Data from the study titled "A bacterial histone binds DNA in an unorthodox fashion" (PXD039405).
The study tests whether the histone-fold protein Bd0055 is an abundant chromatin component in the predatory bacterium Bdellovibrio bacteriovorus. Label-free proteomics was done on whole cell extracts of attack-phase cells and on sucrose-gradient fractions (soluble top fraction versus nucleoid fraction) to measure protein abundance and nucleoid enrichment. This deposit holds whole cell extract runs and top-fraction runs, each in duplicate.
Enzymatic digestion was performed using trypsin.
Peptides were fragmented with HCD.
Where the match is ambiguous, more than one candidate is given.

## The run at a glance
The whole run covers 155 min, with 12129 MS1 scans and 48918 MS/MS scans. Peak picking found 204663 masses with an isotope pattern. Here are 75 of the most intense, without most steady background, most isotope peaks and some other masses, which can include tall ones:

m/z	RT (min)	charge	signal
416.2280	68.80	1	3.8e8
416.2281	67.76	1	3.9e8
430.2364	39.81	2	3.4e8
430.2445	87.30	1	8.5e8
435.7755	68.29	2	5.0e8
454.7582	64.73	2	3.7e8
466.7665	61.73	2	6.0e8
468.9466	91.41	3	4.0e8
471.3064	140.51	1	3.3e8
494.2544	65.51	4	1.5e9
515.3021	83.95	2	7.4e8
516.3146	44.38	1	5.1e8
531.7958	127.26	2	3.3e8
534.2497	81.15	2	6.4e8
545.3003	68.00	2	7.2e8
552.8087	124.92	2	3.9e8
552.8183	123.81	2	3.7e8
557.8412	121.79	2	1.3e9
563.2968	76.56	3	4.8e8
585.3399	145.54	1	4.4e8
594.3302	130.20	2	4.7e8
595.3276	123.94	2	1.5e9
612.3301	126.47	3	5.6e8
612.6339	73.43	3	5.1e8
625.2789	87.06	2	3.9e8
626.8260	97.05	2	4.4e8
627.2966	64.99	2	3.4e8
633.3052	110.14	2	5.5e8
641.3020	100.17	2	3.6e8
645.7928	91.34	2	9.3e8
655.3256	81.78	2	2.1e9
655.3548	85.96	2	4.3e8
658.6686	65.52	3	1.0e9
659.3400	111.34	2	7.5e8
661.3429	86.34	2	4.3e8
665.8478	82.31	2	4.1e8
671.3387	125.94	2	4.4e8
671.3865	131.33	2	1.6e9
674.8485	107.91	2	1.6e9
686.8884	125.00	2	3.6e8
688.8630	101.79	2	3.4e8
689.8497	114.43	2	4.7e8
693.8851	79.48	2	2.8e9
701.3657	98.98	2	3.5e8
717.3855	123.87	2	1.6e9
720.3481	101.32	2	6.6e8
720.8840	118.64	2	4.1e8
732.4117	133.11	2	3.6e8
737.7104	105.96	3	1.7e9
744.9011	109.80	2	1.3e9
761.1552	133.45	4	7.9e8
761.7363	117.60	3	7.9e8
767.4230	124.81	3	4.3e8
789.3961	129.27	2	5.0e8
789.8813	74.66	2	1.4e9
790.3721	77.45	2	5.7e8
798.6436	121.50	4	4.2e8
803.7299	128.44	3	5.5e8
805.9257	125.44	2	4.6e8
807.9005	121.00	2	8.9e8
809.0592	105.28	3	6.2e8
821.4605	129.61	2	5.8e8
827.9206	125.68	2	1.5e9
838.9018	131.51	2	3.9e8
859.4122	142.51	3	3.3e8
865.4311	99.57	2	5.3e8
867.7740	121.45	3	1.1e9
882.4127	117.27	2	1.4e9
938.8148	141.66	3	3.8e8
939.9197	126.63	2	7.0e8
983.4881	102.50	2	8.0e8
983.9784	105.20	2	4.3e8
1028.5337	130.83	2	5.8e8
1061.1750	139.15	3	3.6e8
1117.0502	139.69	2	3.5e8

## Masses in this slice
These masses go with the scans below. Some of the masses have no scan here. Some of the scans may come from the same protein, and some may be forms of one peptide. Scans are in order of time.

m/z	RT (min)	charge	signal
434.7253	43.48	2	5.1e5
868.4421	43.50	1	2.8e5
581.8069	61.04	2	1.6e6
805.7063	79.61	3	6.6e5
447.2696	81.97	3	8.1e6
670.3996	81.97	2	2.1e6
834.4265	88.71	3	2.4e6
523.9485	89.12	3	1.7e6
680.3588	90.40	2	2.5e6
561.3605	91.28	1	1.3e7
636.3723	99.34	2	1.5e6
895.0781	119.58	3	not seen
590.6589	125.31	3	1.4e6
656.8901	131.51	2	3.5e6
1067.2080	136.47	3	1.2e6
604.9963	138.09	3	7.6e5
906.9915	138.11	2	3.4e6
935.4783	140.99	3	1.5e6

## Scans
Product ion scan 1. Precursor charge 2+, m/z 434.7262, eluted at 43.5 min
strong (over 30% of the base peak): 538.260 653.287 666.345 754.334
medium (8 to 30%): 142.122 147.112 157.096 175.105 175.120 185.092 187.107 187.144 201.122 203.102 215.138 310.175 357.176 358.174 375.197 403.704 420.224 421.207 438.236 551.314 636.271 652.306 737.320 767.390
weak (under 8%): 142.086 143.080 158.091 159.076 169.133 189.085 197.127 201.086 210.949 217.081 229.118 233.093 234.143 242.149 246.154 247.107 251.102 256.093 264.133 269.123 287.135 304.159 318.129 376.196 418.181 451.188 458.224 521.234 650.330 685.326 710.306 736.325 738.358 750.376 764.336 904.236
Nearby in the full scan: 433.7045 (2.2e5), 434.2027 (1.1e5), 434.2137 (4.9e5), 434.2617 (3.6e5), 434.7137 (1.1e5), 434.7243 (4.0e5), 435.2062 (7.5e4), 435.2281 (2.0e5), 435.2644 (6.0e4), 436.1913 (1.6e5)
Peak labels:
m/z 147.112: y1 +K
m/z 310.175: y2 +Y
m/z 438.236: y3 +Q
m/z 551.314: y4 +I
m/z 666.345: y5 +D
m/z 767.390: y6 +T
m/z 203.102: b2 +TT
m/z 318.129: b3 +D
m/z 420.224: y3-H2O
m/z 421.207: y3-NH3
m/z 375.197: y6-H2O^2
m/z 185.092: b2-H2O
m/z 175.105: a2
m/z 357.176: internal DIQ
m/z 458.224: internal TDIQ
ID: TTDIQYK
Estimated confidence: 0.99

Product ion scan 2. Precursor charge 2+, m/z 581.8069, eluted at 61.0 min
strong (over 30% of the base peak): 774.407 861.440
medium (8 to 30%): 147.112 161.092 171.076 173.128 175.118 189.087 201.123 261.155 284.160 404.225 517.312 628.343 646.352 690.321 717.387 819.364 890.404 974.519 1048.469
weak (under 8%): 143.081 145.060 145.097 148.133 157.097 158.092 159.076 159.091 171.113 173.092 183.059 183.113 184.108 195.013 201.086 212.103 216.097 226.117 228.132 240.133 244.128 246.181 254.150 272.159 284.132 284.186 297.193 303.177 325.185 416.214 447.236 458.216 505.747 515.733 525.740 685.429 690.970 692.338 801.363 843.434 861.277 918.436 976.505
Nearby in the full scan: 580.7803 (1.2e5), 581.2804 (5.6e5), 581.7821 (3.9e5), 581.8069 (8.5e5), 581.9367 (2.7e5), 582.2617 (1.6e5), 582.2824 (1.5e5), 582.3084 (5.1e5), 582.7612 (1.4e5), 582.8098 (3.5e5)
Peak labels:
m/z 175.118: y1 +R
m/z 303.177: y2 +Q
m/z 404.225: y3 +T
m/z 517.312: y4 +L
m/z 646.352: y5 +E
m/z 717.387: y6 +A
m/z 774.407: y7 +G
m/z 861.440: y8 +S
m/z 974.519: y9 +L
m/z 189.087: b2 +TS
m/z 158.092: y1-NH3
m/z 628.343: y5-H2O
m/z 843.434: y8-H2O
m/z 171.076: b2-H2O
m/z 284.160: b3-H2O
m/z 161.092: a2
m/z 145.060: internal SG
m/z 173.092: internal AE-CO
m/z 173.128: internal SL-CO
m/z 183.113: internal SL-H2O
m/z 201.086: internal AE
m/z 201.123: internal SL
m/z 216.097: internal SGA
ID: TSLSGAELTQR
Estimated confidence: 0.99

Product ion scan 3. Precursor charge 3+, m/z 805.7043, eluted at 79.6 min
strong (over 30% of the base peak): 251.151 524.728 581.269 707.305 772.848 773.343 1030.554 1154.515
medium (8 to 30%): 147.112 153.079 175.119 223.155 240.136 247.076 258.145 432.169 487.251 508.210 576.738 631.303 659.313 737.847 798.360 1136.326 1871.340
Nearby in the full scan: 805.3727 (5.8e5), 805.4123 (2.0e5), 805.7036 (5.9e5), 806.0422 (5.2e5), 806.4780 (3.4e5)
Peak labels: -
ID: no confident match

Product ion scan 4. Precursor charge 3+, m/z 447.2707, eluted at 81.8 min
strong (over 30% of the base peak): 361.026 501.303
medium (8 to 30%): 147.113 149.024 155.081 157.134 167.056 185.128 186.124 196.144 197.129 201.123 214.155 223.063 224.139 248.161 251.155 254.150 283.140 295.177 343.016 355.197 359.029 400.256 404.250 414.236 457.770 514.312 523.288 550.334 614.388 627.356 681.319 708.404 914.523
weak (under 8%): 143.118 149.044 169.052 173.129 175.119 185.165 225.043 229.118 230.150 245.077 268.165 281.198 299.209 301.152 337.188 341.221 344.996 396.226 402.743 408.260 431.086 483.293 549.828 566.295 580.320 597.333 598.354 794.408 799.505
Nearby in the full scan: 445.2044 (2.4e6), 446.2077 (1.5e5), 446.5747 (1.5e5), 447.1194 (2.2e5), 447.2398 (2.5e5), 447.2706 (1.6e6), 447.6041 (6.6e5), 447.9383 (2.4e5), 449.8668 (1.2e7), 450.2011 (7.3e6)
Peak labels:
m/z 147.113: y1 +K
m/z 248.161: y2 +T
m/z 404.250: y4 +GV
m/z 501.303: y5 +P
m/z 251.155: y5^2
m/z 614.388: y6 +L
m/z 799.505: y8 +GK
m/z 400.256: y8^2
m/z 914.523: y9 +D
m/z 457.770: y9^2
m/z 514.312: y10^2 +L
m/z 549.828: y11^2 +A
m/z 230.150: y2-H2O
m/z 483.293: y5-H2O
m/z 224.139: b2-H2O
m/z 295.177: b3-H2O
m/z 408.260: b4-H2O
m/z 523.288: b5-H2O
m/z 708.404: b7-H2O
m/z 355.197: b7-NH3^2
m/z 214.155: a2
m/z 155.081: internal PG
m/z 157.134: internal LA-CO
m/z 173.129: internal VT-CO
m/z 185.128: internal LA
m/z 186.124: internal GK
m/z 201.123: internal VT
m/z 229.118: internal LD
m/z 254.150: internal PGV
m/z 268.165: internal LPG
m/z 299.209: internal GKL
m/z 301.152: internal DGK
m/z 414.236: internal LDGK
m/z 550.334: y11^2+i
ID: QLALDGKLPGVTK
Estimated confidence: 0.99

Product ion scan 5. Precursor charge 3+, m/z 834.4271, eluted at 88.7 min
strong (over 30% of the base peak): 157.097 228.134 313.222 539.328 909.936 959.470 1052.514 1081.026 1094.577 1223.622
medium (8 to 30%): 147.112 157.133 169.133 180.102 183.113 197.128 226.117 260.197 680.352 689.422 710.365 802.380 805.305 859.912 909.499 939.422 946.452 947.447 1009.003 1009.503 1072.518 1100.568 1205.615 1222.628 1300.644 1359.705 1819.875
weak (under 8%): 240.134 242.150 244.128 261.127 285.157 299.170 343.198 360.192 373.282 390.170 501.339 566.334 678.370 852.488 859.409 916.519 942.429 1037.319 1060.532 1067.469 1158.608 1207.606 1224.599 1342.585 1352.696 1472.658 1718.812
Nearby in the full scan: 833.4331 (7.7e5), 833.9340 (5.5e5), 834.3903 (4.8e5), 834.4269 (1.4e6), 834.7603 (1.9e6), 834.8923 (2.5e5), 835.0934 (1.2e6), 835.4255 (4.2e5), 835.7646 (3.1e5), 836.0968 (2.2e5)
Peak labels:
m/z 147.112: y1 +K
m/z 260.197: y2 +I
m/z 373.282: y3 +I
m/z 501.339: y4 +Q
m/z 689.422: y6 +ST
m/z 852.488: y7 +Y
m/z 909.499: y8 +G
m/z 1094.577: y10 +GQ
m/z 1222.628: y11 +Q
m/z 1359.705: y12 +H
m/z 680.352: y12^2
m/z 859.409: y15^2 +DDQ
m/z 909.936: y16^2 +T
m/z 959.470: y17^2 +V
m/z 1009.003: y18^2 +V
m/z 1052.514: y19^2 +S
m/z 1081.026: y20^2 +G
m/z 157.097: b2 +VG
m/z 228.134: b3 +A
m/z 1205.615: y11-NH3
m/z 1072.518: y20-NH3^2
m/z 566.334: b7-H2O
m/z 226.117: internal GSV-H2O
m/z 242.150: internal QI
m/z 244.128: internal GSV
m/z 299.170: internal GAIG
m/z 343.198: internal TQI
m/z 1223.622: y11+i
ID: VGAIGSVVTDDQHQGQGYSTQIIK
Estimated confidence: 0.99

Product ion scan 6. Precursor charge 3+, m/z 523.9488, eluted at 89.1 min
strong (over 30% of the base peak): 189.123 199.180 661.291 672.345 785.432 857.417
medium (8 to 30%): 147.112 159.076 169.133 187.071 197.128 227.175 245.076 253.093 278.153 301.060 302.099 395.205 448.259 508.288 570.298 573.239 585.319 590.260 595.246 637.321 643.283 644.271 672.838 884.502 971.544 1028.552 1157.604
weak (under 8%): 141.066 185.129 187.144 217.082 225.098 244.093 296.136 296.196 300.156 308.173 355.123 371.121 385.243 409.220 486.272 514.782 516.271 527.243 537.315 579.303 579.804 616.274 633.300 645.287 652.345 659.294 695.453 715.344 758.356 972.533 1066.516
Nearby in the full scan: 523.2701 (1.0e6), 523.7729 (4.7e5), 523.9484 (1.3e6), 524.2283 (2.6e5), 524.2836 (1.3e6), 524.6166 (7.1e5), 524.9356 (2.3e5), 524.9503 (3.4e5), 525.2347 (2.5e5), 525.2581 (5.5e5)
Peak labels:
m/z 147.112: y1 +K
m/z 278.153: y2 +M
m/z 448.259: y4 +AV
m/z 585.319: y5 +H
m/z 672.345: y6 +S
m/z 785.432: y7 +L
m/z 884.502: y8 +V
m/z 971.544: y9 +S
m/z 486.272: y9^2
m/z 1028.552: y10 +G
m/z 514.782: y10^2
m/z 1157.604: y11 +E
m/z 579.303: y11^2
m/z 227.175: b2 +II
m/z 570.298: y11-H2O^2
m/z 199.180: a2
m/z 159.076: internal AD-CO
m/z 185.129: internal IA
m/z 187.071: internal AD
m/z 217.082: internal DE-CO
m/z 225.098: internal SH
m/z 245.076: internal DE
m/z 296.136: internal SHA
m/z 300.156: internal IAD
m/z 302.099: internal DEG
m/z 308.173: internal HAV
m/z 395.205: internal SHAV
m/z 409.220: internal LSHA
m/z 579.804: y11^2+i
ID: IIADEGSVLSHAVMK
Estimated confidence: 0.99

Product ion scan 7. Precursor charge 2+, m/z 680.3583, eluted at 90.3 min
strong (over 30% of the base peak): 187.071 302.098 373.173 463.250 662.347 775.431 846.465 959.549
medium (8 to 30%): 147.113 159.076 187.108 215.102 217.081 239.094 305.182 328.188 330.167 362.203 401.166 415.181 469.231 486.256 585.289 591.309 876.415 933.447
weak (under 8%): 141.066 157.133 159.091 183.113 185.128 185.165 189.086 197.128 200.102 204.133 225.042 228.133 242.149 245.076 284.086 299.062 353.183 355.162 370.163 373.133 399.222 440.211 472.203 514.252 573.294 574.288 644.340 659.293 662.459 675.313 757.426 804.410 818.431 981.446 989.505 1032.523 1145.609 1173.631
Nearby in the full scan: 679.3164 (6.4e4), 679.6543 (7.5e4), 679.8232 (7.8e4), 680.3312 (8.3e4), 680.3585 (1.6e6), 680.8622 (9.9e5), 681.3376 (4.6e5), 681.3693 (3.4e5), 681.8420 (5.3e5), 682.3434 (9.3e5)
Peak labels:
m/z 147.113: y1 +K
m/z 204.133: y2 +G
m/z 305.182: y3 +T
m/z 362.203: y4 +G
m/z 463.250: y5 +T
m/z 591.309: y6 +Q
m/z 662.347: y7 +A
m/z 775.431: y8 +I
m/z 846.465: y9 +A
m/z 959.549: y10 +L
m/z 187.071: b2 +GE
m/z 302.098: b3 +D
m/z 401.166: b4 +V
m/z 514.252: b5 +L
m/z 585.289: b6 +A
m/z 187.108: y2-NH3
m/z 573.294: y6-H2O
m/z 574.288: y6-NH3
m/z 644.340: y7-H2O
m/z 757.426: y8-H2O
m/z 284.086: b3-H2O
m/z 159.076: a2
m/z 373.173: a4
m/z 486.256: a5
m/z 157.133: internal LA-CO
m/z 185.128: internal LA
m/z 200.102: internal AQ
m/z 215.102: internal DV
m/z 217.081: internal ED-CO
m/z 245.076: internal ED
m/z 328.188: internal DVL
m/z 399.222: internal DVLA
ID: GEDVLAIAQTGTGK
Estimated confidence: 0.99

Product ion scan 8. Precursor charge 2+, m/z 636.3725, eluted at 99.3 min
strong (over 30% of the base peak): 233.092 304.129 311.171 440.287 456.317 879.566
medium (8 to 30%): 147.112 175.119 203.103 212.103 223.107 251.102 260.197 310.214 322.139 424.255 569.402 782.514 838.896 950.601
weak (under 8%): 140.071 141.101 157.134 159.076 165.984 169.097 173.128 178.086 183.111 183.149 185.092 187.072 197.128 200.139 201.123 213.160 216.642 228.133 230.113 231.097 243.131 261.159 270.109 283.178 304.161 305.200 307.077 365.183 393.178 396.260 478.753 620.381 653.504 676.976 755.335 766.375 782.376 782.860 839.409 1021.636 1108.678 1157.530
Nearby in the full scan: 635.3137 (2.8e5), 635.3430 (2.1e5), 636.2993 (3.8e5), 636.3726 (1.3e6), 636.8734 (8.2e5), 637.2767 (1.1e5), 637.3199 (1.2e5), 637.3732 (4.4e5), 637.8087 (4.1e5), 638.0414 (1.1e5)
Peak labels:
m/z 147.112: y1 +K
m/z 260.197: y2 +I
m/z 456.317: y4 +PV
m/z 569.402: y5 +I
m/z 782.514: y7 +NV
m/z 879.566: y8 +P
m/z 440.287: y8^2
m/z 950.601: y9 +A
m/z 1021.636: y10 +A
m/z 1108.678: y11 +S
m/z 251.102: b2 +YS
m/z 322.139: b3 +A
m/z 393.178: b4 +A
m/z 233.092: b2-H2O
m/z 304.129: b3-H2O
m/z 223.107: a2
m/z 365.183: a4
m/z 141.101: internal AP-CO
m/z 159.076: internal SA
m/z 169.097: internal AP
m/z 197.128: internal PV
m/z 212.103: internal PN
m/z 213.160: internal VI
m/z 230.113: internal SAA
m/z 310.214: internal VIP
m/z 311.171: internal PNV
m/z 424.255: internal PNVI
m/z 620.381: internal PNVIPV
ID: YSAAPNVIPVIK
Estimated confidence: 0.99

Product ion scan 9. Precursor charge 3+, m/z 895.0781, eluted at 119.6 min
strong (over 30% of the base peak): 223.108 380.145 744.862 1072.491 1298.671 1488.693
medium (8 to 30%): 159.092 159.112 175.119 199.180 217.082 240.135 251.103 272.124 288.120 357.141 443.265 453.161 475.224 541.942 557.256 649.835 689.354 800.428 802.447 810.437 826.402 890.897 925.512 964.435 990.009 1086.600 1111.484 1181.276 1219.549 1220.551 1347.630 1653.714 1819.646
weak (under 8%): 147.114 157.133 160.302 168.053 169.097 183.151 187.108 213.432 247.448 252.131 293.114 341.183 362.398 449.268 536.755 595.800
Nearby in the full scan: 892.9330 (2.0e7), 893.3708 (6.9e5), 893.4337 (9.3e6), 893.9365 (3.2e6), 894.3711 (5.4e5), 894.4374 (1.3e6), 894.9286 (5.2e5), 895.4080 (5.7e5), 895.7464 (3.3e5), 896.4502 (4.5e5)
Peak labels:
m/z 175.119: y1 +R
m/z 557.256: y4 +HNM
m/z 1072.491: y9
m/z 536.755: y9^2
m/z 1219.549: y10 +F
m/z 1488.693: y13 +PTA
m/z 744.862: y13^2
m/z 826.402: y14^2 +Y
m/z 890.897: y15^2 +E
m/z 217.082: b2 +TD
m/z 288.120: b3 +A
m/z 357.141: b4-H2O
m/z 272.124: internal AAE
m/z 159.092: imm. W
m/z 1220.551: y10+i
ID: TDASWSIAAEYPTAFSSNNLHNMR
Estimated confidence: 0.90

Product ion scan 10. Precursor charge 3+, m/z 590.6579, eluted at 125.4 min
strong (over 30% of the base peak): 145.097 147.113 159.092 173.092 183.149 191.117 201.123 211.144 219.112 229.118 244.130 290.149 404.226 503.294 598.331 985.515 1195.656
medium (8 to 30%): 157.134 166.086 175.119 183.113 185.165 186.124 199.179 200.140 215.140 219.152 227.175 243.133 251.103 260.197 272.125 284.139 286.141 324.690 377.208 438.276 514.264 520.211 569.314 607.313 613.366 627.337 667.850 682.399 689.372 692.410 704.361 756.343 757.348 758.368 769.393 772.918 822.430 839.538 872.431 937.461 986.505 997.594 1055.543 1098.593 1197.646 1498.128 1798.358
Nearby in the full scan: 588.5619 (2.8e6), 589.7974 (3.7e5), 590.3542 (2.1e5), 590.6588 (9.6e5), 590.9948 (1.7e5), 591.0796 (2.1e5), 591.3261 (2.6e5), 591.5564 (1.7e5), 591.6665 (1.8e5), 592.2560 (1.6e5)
Peak labels:
m/z 147.113: y1 +K
m/z 377.208: y3 +TE
m/z 514.264: y4 +H
m/z 627.337: y5 +I
m/z 872.431: y7 +NM
m/z 985.515: y8 +I
m/z 1098.593: y9 +I
m/z 1195.656: y10 +P
m/z 598.331: y10^2
m/z 173.092: b2 +TA
m/z 244.130: b3 +A
m/z 145.097: a2
m/z 290.149: internal AAF
m/z 569.314: internal PIINM
m/z 682.399: internal PIINMI
ID: TAAFAIPIINMIHTEK
Estimated confidence: 0.99

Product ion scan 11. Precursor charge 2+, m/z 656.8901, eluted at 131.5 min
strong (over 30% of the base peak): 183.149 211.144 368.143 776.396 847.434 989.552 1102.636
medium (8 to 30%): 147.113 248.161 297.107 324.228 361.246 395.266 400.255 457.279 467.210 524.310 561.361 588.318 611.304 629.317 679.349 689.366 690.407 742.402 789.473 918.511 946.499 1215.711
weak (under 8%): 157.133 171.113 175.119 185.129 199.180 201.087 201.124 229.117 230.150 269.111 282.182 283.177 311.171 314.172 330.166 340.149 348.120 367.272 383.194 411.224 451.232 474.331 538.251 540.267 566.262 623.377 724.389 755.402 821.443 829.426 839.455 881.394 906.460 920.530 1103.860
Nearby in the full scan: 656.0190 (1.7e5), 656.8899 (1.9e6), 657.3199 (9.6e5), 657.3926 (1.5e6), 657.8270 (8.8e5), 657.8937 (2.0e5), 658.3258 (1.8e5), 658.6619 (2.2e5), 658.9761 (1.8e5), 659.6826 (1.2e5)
Peak labels:
m/z 147.113: y1 +K
m/z 248.161: y2 +T
m/z 361.246: y3 +I
m/z 474.331: y4 +L
m/z 561.361: y5 +S
m/z 690.407: y6 +E
m/z 789.473: y7 +V
m/z 918.511: y8 +E
m/z 989.552: y9 +A
m/z 1102.636: y10 +L
m/z 1215.711: y11 +L
m/z 211.144: b2 +PL
m/z 324.228: b3 +L
m/z 395.266: b4 +A
m/z 524.310: b5 +E
m/z 623.377: b6 +V
m/z 839.455: b8 +ES
m/z 230.150: y2-H2O
m/z 821.443: b8-H2O
m/z 183.149: a2
m/z 367.272: a4
m/z 157.133: internal LA-CO
m/z 185.129: internal LA
m/z 201.087: internal AE
m/z 201.124: internal SL
m/z 229.117: internal EV
m/z 314.172: internal LAE
m/z 330.166: internal ESL
ID: PLLAEVESLITK
Estimated confidence: 0.99

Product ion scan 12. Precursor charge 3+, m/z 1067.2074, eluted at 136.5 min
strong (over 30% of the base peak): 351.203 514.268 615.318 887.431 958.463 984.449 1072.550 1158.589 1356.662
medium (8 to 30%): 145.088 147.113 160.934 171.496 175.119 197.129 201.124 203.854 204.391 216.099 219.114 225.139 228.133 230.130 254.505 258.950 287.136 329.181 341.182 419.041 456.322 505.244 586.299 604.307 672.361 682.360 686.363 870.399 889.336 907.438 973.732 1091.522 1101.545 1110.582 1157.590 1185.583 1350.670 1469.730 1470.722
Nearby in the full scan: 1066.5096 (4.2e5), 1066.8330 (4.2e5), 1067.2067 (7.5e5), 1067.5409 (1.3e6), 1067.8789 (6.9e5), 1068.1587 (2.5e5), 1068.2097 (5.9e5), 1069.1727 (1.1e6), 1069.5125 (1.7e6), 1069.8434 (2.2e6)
Peak labels:
m/z 147.113: y1 +K
m/z 351.203: y3 +GF
m/z 514.268: y4 +Y
m/z 615.318: y5 +T
m/z 686.363: y6 +A
m/z 887.431: y8 +NS
m/z 958.463: y9 +A
m/z 1185.583: y11 +NI
m/z 1356.662: y13 +GN
m/z 1469.730: y14 +I
m/z 219.114: b2 +AF
m/z 505.244: b5 +SQA
m/z 604.307: b6 +V
m/z 870.399: y8-NH3
m/z 586.299: b6-H2O
m/z 216.099: internal SQ
m/z 228.133: internal LN
m/z 287.136: internal SQA
m/z 329.181: internal TNL
m/z 1470.722: y14+i
ID: AFSQAVSGLNAAATNLDVIGNNIANSATYGFK
Estimated confidence: 0.90

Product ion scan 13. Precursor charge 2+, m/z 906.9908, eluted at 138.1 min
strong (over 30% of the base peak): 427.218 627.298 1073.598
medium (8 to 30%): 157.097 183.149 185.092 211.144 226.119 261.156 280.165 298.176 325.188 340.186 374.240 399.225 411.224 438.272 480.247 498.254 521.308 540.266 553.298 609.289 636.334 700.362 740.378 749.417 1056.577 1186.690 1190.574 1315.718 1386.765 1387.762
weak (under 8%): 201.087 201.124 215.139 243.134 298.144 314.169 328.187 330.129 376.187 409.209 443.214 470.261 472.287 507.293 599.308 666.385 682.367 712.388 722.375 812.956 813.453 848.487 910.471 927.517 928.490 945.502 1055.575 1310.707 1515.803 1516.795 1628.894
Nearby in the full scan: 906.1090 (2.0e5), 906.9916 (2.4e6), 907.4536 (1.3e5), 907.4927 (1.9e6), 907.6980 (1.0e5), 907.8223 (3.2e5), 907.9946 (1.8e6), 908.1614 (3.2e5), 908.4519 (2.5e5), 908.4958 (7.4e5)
Peak labels:
m/z 261.156: y2 +NK
m/z 374.240: y3 +L
m/z 521.308: y4 +F
m/z 636.334: y5 +D
m/z 749.417: y6 +L
m/z 848.487: y7 +V
m/z 1073.598: y9 +PQ
m/z 1186.690: y10 +L
m/z 1315.718: y11 +E
m/z 1386.765: y12 +A
m/z 1515.803: y13 +E
m/z 1628.894: y14 +L
m/z 185.092: b2 +SP
m/z 298.176: b3 +L
m/z 427.218: b4 +E
m/z 498.254: b5 +A
m/z 627.298: b6 +E
m/z 740.378: b7 +L
m/z 1055.575: y9-H2O
m/z 1056.577: y9-NH3
m/z 280.165: b3-H2O
m/z 409.209: b4-H2O
m/z 480.247: b5-H2O
m/z 609.289: b6-H2O
m/z 722.375: b7-H2O
m/z 157.097: a2
m/z 399.225: a4
m/z 470.261: a5
m/z 712.388: a7
m/z 183.149: internal PL-CO
m/z 201.087: internal EA
m/z 211.144: internal PL
m/z 215.139: internal LE-CO
m/z 226.119: internal PQ
m/z 243.134: internal LE
m/z 314.169: internal LEA
m/z 325.188: internal PQV
m/z 328.187: internal VLD
m/z 330.129: internal EAE
m/z 340.186: internal PLE
m/z 376.187: internal LDF
m/z 411.224: internal PLEA
m/z 438.272: internal LPQV
m/z 443.214: internal LEAE
m/z 540.266: internal PLEAE
m/z 553.298: internal PQVLD
m/z 700.362: internal PQVLDF
m/z 1387.762: y12+i
ID: SPLEAELPQVLDFLNK
Estimated confidence: 0.99

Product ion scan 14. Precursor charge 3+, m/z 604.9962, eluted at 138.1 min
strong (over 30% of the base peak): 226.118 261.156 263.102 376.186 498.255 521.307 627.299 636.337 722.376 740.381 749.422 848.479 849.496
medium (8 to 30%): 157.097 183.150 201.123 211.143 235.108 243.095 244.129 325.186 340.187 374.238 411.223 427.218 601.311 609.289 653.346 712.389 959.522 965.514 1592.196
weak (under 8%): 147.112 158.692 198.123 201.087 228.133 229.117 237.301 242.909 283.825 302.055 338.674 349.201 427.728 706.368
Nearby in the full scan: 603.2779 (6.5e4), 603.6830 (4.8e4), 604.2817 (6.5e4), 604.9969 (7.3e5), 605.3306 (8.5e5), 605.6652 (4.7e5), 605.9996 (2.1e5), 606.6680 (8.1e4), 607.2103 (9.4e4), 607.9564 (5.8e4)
Same neutral mass as scan 13, at another charge and at about the same time. Shared peaks include scan 13's b6, b7, y2, y3, y4, y5, y6 and y7.
Peak labels:
m/z 147.112: y1 +K
m/z 261.156: y2 +N
m/z 374.238: y3 +L
m/z 521.307: y4 +F
m/z 636.337: y5 +D
m/z 749.422: y6 +L
m/z 848.479: y7 +V
m/z 427.218: b4
m/z 498.255: b5 +A
m/z 627.299: b6 +E
m/z 740.381: b7 +L
m/z 244.129: y2-NH3
m/z 959.522: y8-NH3
m/z 609.289: b6-H2O
m/z 722.376: b7-H2O
m/z 157.097: a2
m/z 712.389: a7
m/z 183.150: internal PL-CO
m/z 198.123: internal PQ-CO
m/z 201.087: internal EA
m/z 201.123: internal LD-CO
m/z 211.143: internal PL
m/z 226.118: internal PQ
m/z 228.133: internal QV
m/z 229.117: internal LD
m/z 235.108: internal DF-CO
m/z 263.102: internal DF
m/z 325.186: internal PQV
m/z 340.187: internal PLE
m/z 376.186: internal LDF
m/z 411.223: internal PLEA
m/z 653.346: internal PLEAEL
ID: SPLEAELPQVLDFLNK
Estimated confidence: 0.99

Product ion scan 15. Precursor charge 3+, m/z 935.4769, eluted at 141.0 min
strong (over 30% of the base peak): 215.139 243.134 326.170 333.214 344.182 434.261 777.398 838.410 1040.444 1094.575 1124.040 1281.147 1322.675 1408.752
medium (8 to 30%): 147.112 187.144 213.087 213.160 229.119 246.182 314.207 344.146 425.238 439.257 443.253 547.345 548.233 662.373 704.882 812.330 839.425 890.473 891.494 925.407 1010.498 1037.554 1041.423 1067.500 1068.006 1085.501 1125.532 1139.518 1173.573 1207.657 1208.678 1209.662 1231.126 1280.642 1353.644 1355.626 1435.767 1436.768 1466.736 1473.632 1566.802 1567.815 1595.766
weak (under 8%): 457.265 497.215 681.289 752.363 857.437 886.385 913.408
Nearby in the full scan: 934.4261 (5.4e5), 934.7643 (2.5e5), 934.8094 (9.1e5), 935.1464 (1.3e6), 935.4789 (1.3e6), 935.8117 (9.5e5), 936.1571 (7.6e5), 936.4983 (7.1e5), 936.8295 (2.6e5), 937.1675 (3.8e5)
Peak labels:
m/z 147.112: y1 +K
m/z 246.182: y2 +V
m/z 333.214: y3 +S
m/z 434.261: y4 +T
m/z 547.345: y5 +I
m/z 662.373: y6 +D
m/z 777.398: y7 +D
m/z 890.473: y8 +I
m/z 1037.554: y9 +F
m/z 1094.575: y10 +G
m/z 1207.657: y11 +L
m/z 1322.675: y12 +D
m/z 1435.767: y13 +L
m/z 1566.802: y14 +M
m/z 1067.500: y19^2
m/z 1124.040: y20^2 +L
m/z 1173.573: y21^2 +V
m/z 1280.642: y23^2 +TL
m/z 243.134: b2 +IE
m/z 344.182: b3 +T
m/z 457.265: b4 +L
m/z 1595.766: b14
m/z 326.170: b3-H2O
m/z 439.257: b4-H2O
m/z 215.139: a2
m/z 213.160: internal LV
m/z 229.119: internal LD
m/z 314.207: internal TLV
m/z 344.146: internal IDD
m/z 443.253: internal ETLV
m/z 497.215: internal DHML
m/z 1068.006: y19^2+i
m/z 1281.147: y23^2+i
m/z 1436.768: y13+i
m/z 1567.815: y14+i
ID: IETLVLDEADHMLDLGFIDDITSVK picked at isotope +2
Estimated confidence: 0.99

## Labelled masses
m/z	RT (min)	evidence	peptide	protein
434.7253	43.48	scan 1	TTDIQYK	rhlE
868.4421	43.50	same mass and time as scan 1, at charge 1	TTDIQYK	rhlE
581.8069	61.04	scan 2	TSLSGAELTQR	DNA-binding protein (Q6MPE7)
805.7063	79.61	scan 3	no label	-
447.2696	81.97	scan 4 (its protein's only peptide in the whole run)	QLALDGKLPGVTK	rpsN (rests on one peptide)
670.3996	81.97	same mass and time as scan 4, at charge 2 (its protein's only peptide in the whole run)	QLALDGKLPGVTK	rpsN (rests on one peptide)
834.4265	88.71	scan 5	VGAIGSVVTDDQHQGQGYSTQIIK	Putative acetyltransferase (Q6MQ91)
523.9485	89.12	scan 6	IIADEGSVLSHAVMK	Putative acetyltransferase (Q6MQ91)
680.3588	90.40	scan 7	GEDVLAIAQTGTGK	rhlE
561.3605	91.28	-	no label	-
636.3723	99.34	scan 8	YSAAPNVIPVIK	DNA-binding protein (Q6MPE7)
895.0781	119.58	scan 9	TDASWSIAAEYPTAFSSNNLHNMR	Putative acetyltransferase (Q6MQ91)
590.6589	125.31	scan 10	TAAFAIPIINMIHTEK	rhlE
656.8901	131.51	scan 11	PLLAEVESLITK	rhlE
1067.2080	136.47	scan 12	AFSQAVSGLNAAATNLDVIGNNIANSATYGFK	flgE
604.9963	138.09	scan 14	SPLEAELPQVLDFLNK	Putative acetyltransferase (Q6MQ91)
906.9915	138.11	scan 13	SPLEAELPQVLDFLNK	Putative acetyltransferase (Q6MQ91)
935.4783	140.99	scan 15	IETLVLDEADHMLDLGFIDDITSVK picked at isotope +2	rhlE

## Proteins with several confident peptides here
- Scans 1, 7, 10, 11 and 15: 5 peptides of Putative ATP-dependent RNA helicase (rhlE, Q6MQX8). These scans cover residues 24-30, 38-67, 149-173 and 355-366 of its 412 residues.
- Scans 2 and 8: 2 peptides of DNA-binding protein (Bd0908, Q6MPE7). These scans cover residues 52-62 and 95-106 of its 184 residues.
- Scans 5, 6, 9, 13 and 14: 4 peptides of Putative acetyltransferase (Bd0589, Q6MQ91). These scans cover residues 6-21, 25-63 and 76-99 of its 363 residues.